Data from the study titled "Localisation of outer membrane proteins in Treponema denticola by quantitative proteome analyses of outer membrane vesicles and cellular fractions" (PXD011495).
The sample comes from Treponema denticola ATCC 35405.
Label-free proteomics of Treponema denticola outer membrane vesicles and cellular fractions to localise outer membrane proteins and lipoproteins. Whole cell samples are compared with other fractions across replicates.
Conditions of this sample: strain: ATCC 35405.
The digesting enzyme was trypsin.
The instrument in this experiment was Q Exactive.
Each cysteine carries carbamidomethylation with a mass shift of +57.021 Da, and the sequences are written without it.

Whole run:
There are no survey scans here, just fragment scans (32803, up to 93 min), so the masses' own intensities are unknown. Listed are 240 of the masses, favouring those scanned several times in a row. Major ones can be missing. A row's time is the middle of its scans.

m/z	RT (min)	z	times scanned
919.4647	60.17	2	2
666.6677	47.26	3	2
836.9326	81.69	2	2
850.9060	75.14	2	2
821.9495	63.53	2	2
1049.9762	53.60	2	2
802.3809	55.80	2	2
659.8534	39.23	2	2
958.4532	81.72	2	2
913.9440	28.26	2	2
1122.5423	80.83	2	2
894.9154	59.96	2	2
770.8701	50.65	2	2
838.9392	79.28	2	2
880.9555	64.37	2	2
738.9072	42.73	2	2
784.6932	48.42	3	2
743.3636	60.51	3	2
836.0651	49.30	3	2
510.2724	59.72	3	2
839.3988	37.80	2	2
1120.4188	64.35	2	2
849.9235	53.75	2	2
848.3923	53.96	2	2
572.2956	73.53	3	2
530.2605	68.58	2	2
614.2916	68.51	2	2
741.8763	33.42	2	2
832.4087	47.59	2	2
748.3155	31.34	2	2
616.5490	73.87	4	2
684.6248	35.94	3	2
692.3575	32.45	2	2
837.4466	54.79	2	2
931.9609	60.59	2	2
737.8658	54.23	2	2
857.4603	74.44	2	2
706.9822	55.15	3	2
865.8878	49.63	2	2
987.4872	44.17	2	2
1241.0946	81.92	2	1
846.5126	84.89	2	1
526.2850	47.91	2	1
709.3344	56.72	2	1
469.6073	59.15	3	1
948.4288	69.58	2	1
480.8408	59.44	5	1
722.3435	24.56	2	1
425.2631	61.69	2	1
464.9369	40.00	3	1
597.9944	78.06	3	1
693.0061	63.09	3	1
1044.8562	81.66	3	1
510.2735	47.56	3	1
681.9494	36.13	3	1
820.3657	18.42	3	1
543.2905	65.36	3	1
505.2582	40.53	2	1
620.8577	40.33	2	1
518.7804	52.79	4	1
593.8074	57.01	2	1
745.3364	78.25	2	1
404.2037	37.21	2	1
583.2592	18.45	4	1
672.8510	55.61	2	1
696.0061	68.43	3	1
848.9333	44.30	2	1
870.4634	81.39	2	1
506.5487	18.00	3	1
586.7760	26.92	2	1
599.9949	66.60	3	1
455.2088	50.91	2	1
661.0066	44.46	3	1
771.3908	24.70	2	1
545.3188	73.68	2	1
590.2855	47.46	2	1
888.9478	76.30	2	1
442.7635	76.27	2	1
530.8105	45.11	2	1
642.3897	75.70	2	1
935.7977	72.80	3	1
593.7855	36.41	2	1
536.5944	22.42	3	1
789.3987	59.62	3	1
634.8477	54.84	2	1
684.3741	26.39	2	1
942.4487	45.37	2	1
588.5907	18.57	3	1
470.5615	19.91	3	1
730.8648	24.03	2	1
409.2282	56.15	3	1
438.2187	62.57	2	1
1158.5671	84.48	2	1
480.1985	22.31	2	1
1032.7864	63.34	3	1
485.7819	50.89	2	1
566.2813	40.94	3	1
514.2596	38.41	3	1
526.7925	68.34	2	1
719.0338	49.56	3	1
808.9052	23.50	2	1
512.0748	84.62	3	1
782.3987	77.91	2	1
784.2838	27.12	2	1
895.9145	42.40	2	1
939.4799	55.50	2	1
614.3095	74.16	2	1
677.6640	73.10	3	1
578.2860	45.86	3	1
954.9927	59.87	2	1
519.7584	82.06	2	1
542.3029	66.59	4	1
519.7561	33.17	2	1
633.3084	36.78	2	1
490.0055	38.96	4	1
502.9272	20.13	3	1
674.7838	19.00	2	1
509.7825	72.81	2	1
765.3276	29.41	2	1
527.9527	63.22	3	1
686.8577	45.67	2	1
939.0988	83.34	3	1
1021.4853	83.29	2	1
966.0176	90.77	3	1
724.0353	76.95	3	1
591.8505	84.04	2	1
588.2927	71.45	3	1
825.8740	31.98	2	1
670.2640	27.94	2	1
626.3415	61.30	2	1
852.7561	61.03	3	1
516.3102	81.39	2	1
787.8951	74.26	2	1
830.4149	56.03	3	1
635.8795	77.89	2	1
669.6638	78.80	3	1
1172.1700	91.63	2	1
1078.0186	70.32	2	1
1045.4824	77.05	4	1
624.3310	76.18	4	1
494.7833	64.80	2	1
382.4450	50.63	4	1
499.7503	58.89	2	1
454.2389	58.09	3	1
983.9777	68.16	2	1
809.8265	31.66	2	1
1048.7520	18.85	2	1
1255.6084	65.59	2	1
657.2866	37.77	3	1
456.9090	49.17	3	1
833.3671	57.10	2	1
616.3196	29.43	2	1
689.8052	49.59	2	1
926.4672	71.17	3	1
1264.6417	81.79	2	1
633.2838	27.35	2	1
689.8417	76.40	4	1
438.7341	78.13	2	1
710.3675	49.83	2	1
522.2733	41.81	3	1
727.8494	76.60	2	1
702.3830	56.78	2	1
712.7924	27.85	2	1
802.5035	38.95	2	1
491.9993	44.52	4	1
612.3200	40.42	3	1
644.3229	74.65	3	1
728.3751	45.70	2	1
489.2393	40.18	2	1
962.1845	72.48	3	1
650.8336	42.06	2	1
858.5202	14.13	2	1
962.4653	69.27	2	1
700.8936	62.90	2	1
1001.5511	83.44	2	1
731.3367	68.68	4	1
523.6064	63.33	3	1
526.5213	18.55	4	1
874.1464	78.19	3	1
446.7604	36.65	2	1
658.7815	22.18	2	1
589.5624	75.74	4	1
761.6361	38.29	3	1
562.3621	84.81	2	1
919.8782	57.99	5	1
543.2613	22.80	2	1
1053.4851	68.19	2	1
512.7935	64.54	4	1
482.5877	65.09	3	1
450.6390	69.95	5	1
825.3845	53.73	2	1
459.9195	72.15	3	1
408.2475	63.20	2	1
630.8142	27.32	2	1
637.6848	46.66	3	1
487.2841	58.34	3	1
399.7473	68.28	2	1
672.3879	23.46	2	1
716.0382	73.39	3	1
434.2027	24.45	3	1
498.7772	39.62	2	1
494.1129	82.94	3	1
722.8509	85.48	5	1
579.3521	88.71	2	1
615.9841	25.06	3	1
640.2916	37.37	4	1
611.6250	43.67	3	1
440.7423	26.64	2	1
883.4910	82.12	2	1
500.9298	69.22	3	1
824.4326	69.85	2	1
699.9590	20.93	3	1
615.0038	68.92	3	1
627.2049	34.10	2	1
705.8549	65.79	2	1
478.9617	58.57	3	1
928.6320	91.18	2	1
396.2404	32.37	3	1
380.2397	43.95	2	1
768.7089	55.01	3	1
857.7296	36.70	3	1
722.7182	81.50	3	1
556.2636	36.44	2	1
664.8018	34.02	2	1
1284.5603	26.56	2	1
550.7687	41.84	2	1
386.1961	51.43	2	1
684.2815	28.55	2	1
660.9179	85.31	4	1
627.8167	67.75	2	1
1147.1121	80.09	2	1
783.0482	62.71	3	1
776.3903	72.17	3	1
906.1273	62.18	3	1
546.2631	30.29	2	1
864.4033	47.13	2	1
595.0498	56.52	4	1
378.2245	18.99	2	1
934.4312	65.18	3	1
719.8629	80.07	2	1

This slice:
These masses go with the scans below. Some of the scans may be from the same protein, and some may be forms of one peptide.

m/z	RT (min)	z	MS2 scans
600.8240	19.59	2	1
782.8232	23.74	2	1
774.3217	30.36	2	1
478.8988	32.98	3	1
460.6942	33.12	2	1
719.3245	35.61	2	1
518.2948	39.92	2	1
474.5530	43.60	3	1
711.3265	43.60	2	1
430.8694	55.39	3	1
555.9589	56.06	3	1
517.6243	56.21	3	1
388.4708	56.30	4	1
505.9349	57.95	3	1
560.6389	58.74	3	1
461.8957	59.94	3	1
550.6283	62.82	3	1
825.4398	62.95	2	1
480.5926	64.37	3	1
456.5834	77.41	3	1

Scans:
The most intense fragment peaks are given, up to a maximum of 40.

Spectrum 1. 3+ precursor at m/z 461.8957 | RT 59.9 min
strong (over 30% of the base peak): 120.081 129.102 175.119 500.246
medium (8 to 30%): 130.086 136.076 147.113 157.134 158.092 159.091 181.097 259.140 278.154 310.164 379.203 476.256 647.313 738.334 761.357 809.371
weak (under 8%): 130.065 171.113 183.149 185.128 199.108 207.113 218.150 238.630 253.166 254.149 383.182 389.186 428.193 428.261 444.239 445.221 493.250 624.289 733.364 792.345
Peak labels: 120.081 immonium F, 129.102 y1-18, 130.086 y1-17, 147.113 y1, 171.113 PT-28 internal, 181.097 y3-18(2+), 199.108 PT internal, 238.630 y4(2+), 253.166 b2-17, 278.154 y2, 379.203 y3, 476.256 y4, 500.246 b4, 647.313 b5, 733.364 a6, 761.357 b6
Rank 1: LRDDFNFPTMK
Reliability: 99%
Competing matches: none close
Source protein: 4-alpha-glucanotransferase (malQ, Q73JN0)

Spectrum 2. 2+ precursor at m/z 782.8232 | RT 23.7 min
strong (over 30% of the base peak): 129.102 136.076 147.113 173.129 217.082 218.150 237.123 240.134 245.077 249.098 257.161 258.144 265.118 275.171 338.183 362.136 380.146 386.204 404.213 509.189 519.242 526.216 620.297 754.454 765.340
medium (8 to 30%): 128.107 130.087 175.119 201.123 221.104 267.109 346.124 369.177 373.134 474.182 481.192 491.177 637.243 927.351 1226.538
Peak labels: 129.102 y1-18, 130.087 y1-17, 136.076 immonium Y, 147.113 y1, 173.129 a2, 201.123 b2, 240.134 b3-18, 258.144 b3, 362.136 SYE-18 internal, 380.146 SYE internal, 927.351 y7
Rank 1: VTGSYENCEM[Oxidation]TEK with an M+1 precursor
Reliability: 65%
Competing matches: another sequence or form (35%)
Source protein: 4-alpha-glucanotransferase (malQ, Q73JN0), if the peptide is right

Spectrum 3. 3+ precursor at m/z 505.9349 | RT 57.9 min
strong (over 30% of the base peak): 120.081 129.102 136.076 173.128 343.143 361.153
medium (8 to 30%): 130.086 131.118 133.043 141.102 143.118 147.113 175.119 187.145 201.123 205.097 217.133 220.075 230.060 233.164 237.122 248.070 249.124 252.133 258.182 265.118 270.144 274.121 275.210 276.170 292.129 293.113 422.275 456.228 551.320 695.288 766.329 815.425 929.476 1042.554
Peak labels: 120.081 immonium F, 129.102 y1-18, 130.086 y1-17, 133.043 immonium C(cam), 136.076 immonium Y, 147.113 y1, 173.128 SI-28 internal, 201.123 SI internal, 220.075 CS-28 internal, 230.060 CS-18 internal, 237.122 TY-28 internal, 248.070 CS internal, 258.182 y2-17, 265.118 TY internal, 274.121 b2, 275.210 y2, 276.170 FK internal, 293.113 YE internal, 343.143 b3-18, 361.153 b3, 422.275 y3, 456.228 b4-18, 551.320 y4, 815.425 y6, 929.476 y7, 1042.554 y8
Rank 1: ICSILNTYEFKK
Reliability: 99%
Competing matches: none close
Source protein: 4-alpha-glucanotransferase (malQ, Q73JN0)

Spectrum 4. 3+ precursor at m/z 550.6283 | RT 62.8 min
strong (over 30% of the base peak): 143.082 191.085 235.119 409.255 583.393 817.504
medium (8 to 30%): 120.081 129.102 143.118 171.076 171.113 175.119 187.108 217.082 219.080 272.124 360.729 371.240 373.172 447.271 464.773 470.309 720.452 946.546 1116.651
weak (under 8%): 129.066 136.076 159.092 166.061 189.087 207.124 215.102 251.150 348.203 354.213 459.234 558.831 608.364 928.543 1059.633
Peak labels: 143.118 GI-28 internal, 171.113 GI internal, 175.119 y1, 187.108 DV-28 internal, 189.087 TD-28 internal, 191.085 a2, 207.124 PH-28 internal, 215.102 DV internal, 217.082 TD internal, 219.080 b2, 235.119 PH internal, 251.150 HI internal, 272.124 DVG internal, 348.203 PHI internal, 354.213 y3-17, 360.729 y6(2+), 371.240 y3, 373.172 TDVG internal, 409.255 y7(2+), 447.271 PHIV internal, 464.773 y8-18(2+), 470.309 y4, 558.831 y10(2+), 583.393 y5, 608.364 y11(2+), 720.452 y6, 817.504 y7, 928.543 y8-18, 946.546 y8, 1059.633 y9, 1116.651 y10
Rank 1: SMTDVGIEPHIVPVR
Reliability: 99%
Competing matches: none close
Source protein: Peptidase T (pepT, Q73P74)

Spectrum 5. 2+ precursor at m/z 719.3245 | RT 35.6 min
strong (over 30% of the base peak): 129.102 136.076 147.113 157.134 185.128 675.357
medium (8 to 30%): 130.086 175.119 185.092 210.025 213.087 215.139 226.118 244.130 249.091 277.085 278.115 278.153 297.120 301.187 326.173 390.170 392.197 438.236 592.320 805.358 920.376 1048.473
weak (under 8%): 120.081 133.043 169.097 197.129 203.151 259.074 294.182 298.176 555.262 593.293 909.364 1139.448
Peak labels: 129.102 y1-18, 130.086 y1-17, 136.076 immonium Y, 147.113 y1, 213.087 b2-64, 249.091 a2, 259.074 b2-18, 277.085 b2, 278.153 y2, 326.173 b3-64, 390.170 b3, 392.197 y3, 555.262 y4, 805.358 y6, 920.376 y7, 1048.473 y8
Rank 1: M[Oxidation]EIKDSYYNMK
Reliability: 99%
Competing matches: none close
Source protein: Peptidase T (pepT, Q73P74)

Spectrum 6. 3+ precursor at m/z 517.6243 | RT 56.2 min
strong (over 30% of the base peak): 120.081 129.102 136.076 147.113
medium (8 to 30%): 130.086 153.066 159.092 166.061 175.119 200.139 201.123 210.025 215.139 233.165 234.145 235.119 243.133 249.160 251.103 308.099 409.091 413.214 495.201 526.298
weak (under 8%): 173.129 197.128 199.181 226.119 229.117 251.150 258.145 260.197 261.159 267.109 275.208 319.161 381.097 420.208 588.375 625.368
Peak labels: 129.102 y1-18, 130.086 y1-17, 147.113 y1, 215.139 a2, 243.133 b2, 275.208 y2, 588.375 y5
Rank 1: IEPHMEIIELAKK
Reliability: 90%
Competing matches: none close
Source protein: Peptidase T (pepT, Q73P74)

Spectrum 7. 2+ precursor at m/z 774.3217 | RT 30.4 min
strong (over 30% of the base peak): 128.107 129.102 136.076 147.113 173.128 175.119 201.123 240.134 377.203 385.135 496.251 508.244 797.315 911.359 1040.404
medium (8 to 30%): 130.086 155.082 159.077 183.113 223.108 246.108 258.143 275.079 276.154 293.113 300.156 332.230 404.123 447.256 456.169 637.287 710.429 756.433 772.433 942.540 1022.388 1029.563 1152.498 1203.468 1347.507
Peak labels: 129.102 y1-18, 130.086 y1-17, 136.076 immonium Y, 147.113 y1, 159.077 TG internal, 173.128 a2, 183.113 b2-18, 201.123 b2, 240.134 b3-18, 246.108 TGS internal, 258.143 b3, 275.079 NC internal, 276.154 y2, 293.113 YE internal, 377.203 y3, 404.123 ENC internal, 508.244 b5, 637.287 b6, 797.315 y6, 911.359 b8, 1022.388 b9-18, 1040.404 b9, 1203.468 y9, 1347.507 y11
Rank 1: VTGSYENCEMTEK
Reliability: 99%
Competing matches: none close
Source protein: 4-alpha-glucanotransferase (malQ, Q73JN0)

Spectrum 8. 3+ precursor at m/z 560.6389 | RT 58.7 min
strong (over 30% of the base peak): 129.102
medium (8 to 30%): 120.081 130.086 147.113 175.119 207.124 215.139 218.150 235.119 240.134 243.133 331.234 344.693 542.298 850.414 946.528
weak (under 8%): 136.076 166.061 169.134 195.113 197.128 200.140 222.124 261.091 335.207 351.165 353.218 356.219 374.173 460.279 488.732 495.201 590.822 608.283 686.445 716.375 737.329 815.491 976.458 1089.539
Peak labels: 129.102 y1-18, 130.086 y1-17, 147.113 y1, 200.140 y2-18, 218.150 y2, 240.134 b2-18, 331.234 y3, 353.218 b3-18, 356.219 EII internal, 374.173 MEI internal, 460.279 y4, 488.732 b8-18(2+), 495.201 EPHM internal, 542.298 y9(2+), 590.822 y10(2+), 608.283 PHMEI internal, 686.445 y6, 716.375 b6-18, 815.491 y7, 946.528 y8, 976.458 b8-18, 1089.539 b9-18
Rank 1: EKIEPHMEIIELAK
Reliability: 99%
Competing matches: none close
Source protein: Peptidase T (pepT, Q73P74)

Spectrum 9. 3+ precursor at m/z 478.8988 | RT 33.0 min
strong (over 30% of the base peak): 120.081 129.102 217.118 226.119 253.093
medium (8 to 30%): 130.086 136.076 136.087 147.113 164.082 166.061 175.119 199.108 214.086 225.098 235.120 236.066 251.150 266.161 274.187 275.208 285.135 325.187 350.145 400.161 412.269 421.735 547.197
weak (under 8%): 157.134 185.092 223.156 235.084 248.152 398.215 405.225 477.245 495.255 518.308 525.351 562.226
Peak labels: 120.081 immonium F, 129.102 y1-18, 130.086 y1-17, 147.113 y1, 225.098 a2, 235.084 b2-18, 253.093 b2, 275.208 y2, 400.161 b3, 412.269 y3, 525.351 y4, 547.197 b4
Rank 1: DHFM[Oxidation]ESFLHKK
Reliability: 99%
Competing matches: none close
Source protein: Peptidase T (pepT, Q73P74)

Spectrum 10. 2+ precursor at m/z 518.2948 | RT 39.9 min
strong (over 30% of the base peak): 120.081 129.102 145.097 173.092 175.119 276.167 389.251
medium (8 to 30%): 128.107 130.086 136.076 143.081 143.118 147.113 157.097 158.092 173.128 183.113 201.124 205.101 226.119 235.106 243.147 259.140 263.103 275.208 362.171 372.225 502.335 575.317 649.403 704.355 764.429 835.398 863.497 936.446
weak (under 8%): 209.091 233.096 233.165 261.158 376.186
Peak labels: 120.081 immonium F, 129.102 y1-18, 130.086 y1-17, 145.097 a2, 147.113 y1, 173.092 b2, 233.165 FL-28 internal, 235.106 DF-28 internal, 243.147 NK internal, 261.158 FL internal, 263.103 DF internal, 275.208 y2, 362.171 VDF internal, 372.225 y3-17, 376.186 DFL internal, 389.251 y3, 502.335 y4, 649.403 y5, 764.429 y6, 863.497 y7
Rank 1: TAVDFLNKK
Reliability: 99%
Competing matches: none close
Source protein: Peptidase T (pepT, Q73P74)

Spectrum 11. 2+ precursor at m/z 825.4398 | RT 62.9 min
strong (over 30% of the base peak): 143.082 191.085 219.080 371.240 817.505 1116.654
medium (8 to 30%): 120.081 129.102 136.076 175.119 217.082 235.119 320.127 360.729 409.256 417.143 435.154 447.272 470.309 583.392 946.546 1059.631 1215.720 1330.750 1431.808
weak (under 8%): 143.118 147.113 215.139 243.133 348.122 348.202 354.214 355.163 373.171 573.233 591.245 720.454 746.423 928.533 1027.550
The same neutral mass as scan 4, in a different charge state and at about the same time. Shared peaks include that scan's y4, y5, y6, y7, y7(2+), y8, y9 and y10.
Peak labels: 175.119 y1, 191.085 a2, 215.139 IE-28 internal, 217.082 TD internal, 219.080 b2, 235.119 PH internal, 243.133 IE internal, 320.127 b3, 348.122 MTD internal, 348.202 PHI internal, 354.214 y3-17, 371.240 y3, 373.171 TDVG internal, 409.256 y7(2+), 417.143 b4-18, 435.154 b4, 447.272 PHIV internal, 470.309 y4, 573.233 b6-18, 583.392 y5, 591.245 b6, 720.454 y6, 817.505 y7, 928.533 y8-18, 946.546 y8, 1059.631 y9, 1116.654 y10, 1215.720 y11, 1330.750 y12, 1431.808 y13
Rank 1: SMTDVGIEPHIVPVR
Reliability: 99%
Competing matches: none close
Source protein: Peptidase T (pepT, Q73P74)

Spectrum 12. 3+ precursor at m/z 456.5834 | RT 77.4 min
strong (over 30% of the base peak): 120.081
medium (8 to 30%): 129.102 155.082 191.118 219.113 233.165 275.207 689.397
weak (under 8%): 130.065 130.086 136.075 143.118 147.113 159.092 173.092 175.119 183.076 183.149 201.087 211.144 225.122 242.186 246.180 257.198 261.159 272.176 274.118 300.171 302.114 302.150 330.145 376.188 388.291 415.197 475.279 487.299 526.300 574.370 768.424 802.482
Peak labels: 120.081 immonium F, 129.102 y1-18, 130.086 y1-17, 147.113 y1, 159.092 immonium W, 173.092 a2, 183.076 b2-18, 191.118 AF-28 internal, 201.087 b2, 219.113 AF internal, 233.165 FI-28 internal, 242.186 LK internal, 257.198 y2-18, 261.159 FI internal, 272.176 WL-28 internal, 274.118 DW-28 internal, 275.207 y2, 300.171 WL internal, 302.114 DW internal, 330.145 b3-18, 376.188 FID internal, 388.291 y3, 415.197 IDW internal, 475.279 y7(2+), 574.370 y4, 689.397 y5, 802.482 y6
Rank 1: EAFAFIDWLKK
Reliability: 99%
Competing matches: none close
Source protein: 4-alpha-glucanotransferase (malQ, Q73JN0)

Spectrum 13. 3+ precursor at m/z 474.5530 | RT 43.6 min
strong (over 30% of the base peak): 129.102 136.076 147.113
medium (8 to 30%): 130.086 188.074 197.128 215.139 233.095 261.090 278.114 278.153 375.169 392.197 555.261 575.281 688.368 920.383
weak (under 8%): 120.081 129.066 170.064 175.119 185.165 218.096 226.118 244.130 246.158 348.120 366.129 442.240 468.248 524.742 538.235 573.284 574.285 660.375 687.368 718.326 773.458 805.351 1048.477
Compared with scan 5, the neutral mass is about 16.00 Da lighter. Shared peaks include that scan's y1, y2, y3, y4, y6, y7 and y8. Moved by the same mass: scan 5's b2 to 261.090.
Peak labels: 129.102 y1-18, 130.086 y1-17, 136.076 immonium Y, 147.113 y1, 233.095 a2, 244.130 KD internal, 261.090 b2, 278.114 YN internal, 278.153 y2, 348.120 DSY-18 internal, 366.129 DSY internal, 375.169 y3-17, 392.197 y3, 524.742 y8(2+), 538.235 y4-17, 555.261 y4, 718.326 y5, 805.351 y6, 920.383 y7, 1048.477 y8
Rank 1: MEIKDSYYNMK
Reliability: 99%
Competing matches: none close
Source protein: Peptidase T (pepT, Q73P74)

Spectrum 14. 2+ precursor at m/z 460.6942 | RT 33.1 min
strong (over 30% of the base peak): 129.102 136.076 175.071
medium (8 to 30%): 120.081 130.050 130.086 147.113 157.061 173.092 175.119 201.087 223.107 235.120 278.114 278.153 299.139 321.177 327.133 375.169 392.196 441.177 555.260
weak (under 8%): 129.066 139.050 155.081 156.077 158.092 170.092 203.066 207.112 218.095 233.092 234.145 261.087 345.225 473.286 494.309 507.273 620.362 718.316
Against scan 13, this peptide measures about 501.26 Da lighter. Recurring here: scan 13's y1, y2, y3 and y4.
Peak labels: 129.102 y1-18, 130.086 y1-17, 136.076 immonium Y, 147.113 y1, 175.071 a2, 203.066 b2, 278.114 YN internal, 278.153 y2, 299.139 YY-28 internal, 327.133 YY internal, 375.169 y3-17, 392.196 y3, 441.177 YYN internal, 555.260 y4
Rank 1: DSYYNMK
Reliability: 99%
Competing matches: none close
Source protein: Peptidase T (pepT, Q73P74)

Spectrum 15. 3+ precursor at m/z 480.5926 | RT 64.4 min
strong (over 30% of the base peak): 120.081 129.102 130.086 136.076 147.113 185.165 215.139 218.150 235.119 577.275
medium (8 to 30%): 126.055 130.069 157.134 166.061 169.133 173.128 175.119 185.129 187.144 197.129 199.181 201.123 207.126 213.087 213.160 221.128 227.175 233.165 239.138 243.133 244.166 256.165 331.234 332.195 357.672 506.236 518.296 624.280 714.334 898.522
Peak labels: 129.102 y1-18, 130.086 y1-17, 147.113 y1, 201.123 y2-17, 215.139 a2, 218.150 y2, 243.133 b2, 331.234 y3, 624.280 b5, 898.522 y8-64
Rank 1: IEPHM[Oxidation]EIIELAK with an M+1 precursor
Reliability: 80%
Competing matches: another sequence or form (20%)
Source protein: Peptidase T (pepT, Q73P74), if the peptide is right

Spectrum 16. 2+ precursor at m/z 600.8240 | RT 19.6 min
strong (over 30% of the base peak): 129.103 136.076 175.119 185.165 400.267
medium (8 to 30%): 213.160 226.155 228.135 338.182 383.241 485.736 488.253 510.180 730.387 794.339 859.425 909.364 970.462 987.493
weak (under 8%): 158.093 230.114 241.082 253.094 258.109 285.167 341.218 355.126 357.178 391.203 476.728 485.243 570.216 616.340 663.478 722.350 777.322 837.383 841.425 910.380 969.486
Peak labels: 158.093 y1-17, 175.119 y1, 185.165 a2, 213.160 b2, 226.155 PK internal, 228.135 VQ internal, 230.114 QE-28 internal, 258.109 QE internal, 341.218 b3, 357.178 y6-17(2+), 383.241 y3-17, 400.267 y3, 485.243 y8-18(2+), 485.736 y8-17(2+), 616.340 y5, 730.387 y6, 841.425 y7-18, 859.425 y7, 969.486 y8-18, 970.462 y8-17, 987.493 y8
Rank 1: IVQENTDPKR with an M+1 precursor
Reliability: 99%
Competing matches: none close
Source protein: 4-alpha-glucanotransferase (malQ, Q73JN0)

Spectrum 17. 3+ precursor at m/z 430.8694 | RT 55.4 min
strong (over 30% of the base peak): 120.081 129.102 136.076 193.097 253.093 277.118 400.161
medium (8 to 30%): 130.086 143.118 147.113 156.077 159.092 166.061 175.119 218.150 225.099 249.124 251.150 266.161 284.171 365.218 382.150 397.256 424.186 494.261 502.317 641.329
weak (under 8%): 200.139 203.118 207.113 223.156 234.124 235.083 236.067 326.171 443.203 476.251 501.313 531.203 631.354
Against scan 9, this peptide measures about 144.09 Da lighter. Recurring here: scan 9's b2, b3 and y1.
Peak labels: 120.081 immonium F, 129.102 y1-18, 130.086 y1-17, 147.113 y1, 225.099 a2, 235.083 b2-18, 253.093 b2, 266.161 y2-18, 284.171 y2, 382.150 b3-18, 397.256 y3, 400.161 b3, 531.203 b4, 631.354 y5
Rank 1: DHFMESFLHK
Reliability: 99%
Competing matches: none close
Source protein: Peptidase T (pepT, Q73P74)

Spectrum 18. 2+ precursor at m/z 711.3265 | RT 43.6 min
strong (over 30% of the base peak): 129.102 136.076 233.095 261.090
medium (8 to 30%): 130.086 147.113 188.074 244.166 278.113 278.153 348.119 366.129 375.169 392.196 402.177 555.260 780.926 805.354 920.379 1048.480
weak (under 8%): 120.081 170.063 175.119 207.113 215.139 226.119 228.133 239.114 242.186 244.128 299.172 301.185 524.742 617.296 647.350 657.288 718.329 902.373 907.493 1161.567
The same neutral mass as scan 13, at another charge and at about the same time. Recurring here: scan 13's y2, y3, y4, y5, y6, y7, y8 and y8(2+).
Peak labels: 129.102 y1-18, 130.086 y1-17, 136.076 immonium Y, 147.113 y1, 233.095 a2, 242.186 IK internal, 244.128 KD internal, 261.090 b2, 278.113 YN internal, 278.153 y2, 348.119 DSY-18 internal, 366.129 DSY internal, 375.169 y3-17, 392.196 y3, 524.742 y8(2+), 555.260 y4, 617.296 b5, 718.329 y5, 805.354 y6, 902.373 y7-18, 920.379 y7, 1048.480 y8, 1161.567 y9
Rank 1: MEIKDSYYNMK
Reliability: 99%
Competing matches: none close
Source protein: Peptidase T (pepT, Q73P74)

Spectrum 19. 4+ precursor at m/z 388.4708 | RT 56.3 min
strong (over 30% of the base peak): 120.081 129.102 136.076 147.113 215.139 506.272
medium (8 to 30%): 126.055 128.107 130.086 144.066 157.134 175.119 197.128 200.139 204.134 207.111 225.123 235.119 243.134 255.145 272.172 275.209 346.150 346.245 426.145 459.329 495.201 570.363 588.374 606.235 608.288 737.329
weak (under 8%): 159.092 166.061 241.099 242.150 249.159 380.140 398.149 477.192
The same neutral mass as scan 6, in a different charge state and at about the same time. Recurring here: that scan's b2, y1, y2 and y5.
Peak labels: 129.102 y1-18, 130.086 y1-17, 147.113 y1, 215.139 a2, 225.123 b2-18, 243.134 b2, 275.209 y2, 346.245 y3, 380.140 HME-18 internal, 398.149 HME internal, 459.329 y4, 495.201 EPHM internal, 570.363 y5-18, 588.374 y5, 608.288 b5, 737.329 b6
Rank 1: IEPHMEIIELAKK
Reliability: 99%
Competing matches: none close
Source protein: Peptidase T (pepT, Q73P74)

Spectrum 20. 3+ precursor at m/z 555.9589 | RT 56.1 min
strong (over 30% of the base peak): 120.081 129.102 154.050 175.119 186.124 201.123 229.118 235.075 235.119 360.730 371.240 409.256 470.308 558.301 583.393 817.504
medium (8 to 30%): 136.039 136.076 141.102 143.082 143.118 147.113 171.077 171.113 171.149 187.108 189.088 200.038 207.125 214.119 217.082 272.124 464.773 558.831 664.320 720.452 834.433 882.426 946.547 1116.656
Against scan 11, the neutral mass is about 15.99 Da heavier. Recurring here: that scan's y3, y4, y5, y6, y7, y7(2+), y8 and y10. Shifted by that mass: that scan's b2 to 235.075.
Peak labels: 143.118 GI-28 internal, 171.077 b2-64, 171.113 GI internal, 175.119 y1, 186.124 y3(2+), 189.088 TD-28 internal, 207.125 PH-28 internal, 217.082 TD internal, 235.075 b2, 235.119 PH internal, 272.124 b3-64, 360.730 y6(2+), 371.240 y3, 409.256 y7(2+), 464.773 y8-18(2+), 470.308 y4, 558.831 y10(2+), 583.393 y5, 720.452 y6, 817.504 y7, 882.426 b9-64, 946.547 y8, 1116.656 y10
Rank 1: SM[Oxidation]TDVGIEPHIVPVR
Reliability: 99%
Competing matches: none close
Source protein: Peptidase T (pepT, Q73P74)

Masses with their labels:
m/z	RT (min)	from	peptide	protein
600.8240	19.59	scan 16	IVQENTDPKR with an M+1 precursor	malQ
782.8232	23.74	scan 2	VTGSYENCEM[Oxidation]TEK with an M+1 precursor (uncertain)	malQ, if the peptide is right
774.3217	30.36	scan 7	VTGSYENCEMTEK	malQ
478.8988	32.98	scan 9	DHFM[Oxidation]ESFLHKK	pepT
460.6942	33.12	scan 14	DSYYNMK	pepT
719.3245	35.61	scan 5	M[Oxidation]EIKDSYYNMK	pepT
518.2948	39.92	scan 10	TAVDFLNKK	pepT
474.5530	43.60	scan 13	MEIKDSYYNMK	pepT
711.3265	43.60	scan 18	MEIKDSYYNMK	pepT
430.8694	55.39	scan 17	DHFMESFLHK	pepT
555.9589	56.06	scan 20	SM[Oxidation]TDVGIEPHIVPVR	pepT
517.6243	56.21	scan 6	IEPHMEIIELAKK	pepT
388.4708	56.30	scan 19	IEPHMEIIELAKK	pepT
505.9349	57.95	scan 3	ICSILNTYEFKK	malQ
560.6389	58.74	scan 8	EKIEPHMEIIELAK	pepT
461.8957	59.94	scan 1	LRDDFNFPTMK	malQ
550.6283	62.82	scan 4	SMTDVGIEPHIVPVR	pepT
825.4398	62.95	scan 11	SMTDVGIEPHIVPVR	pepT
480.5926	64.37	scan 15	IEPHM[Oxidation]EIIELAK with an M+1 precursor (uncertain)	pepT, if the peptide is right
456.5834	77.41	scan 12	EAFAFIDWLKK	malQ

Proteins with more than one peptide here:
- Scans 1, 3, 7, 12 and 16: 5 peptides of 4-alpha-glucanotransferase (malQ, Q73JN0). These scans cover residues 26-36, 92-101, 379-389, 458-469 and 517-529 of its 540 residues. Scan 2 may belong here too.
- Scans 4, 5, 6, 8, 9, 10, 11, 13, 14, 17, 18, 19 and 20: 8 peptides of Peptidase T (pepT, Q73P74). These scans cover residues 278-288, 293-301 and 308-348 of its 401 residues. Scan 15 may belong here too.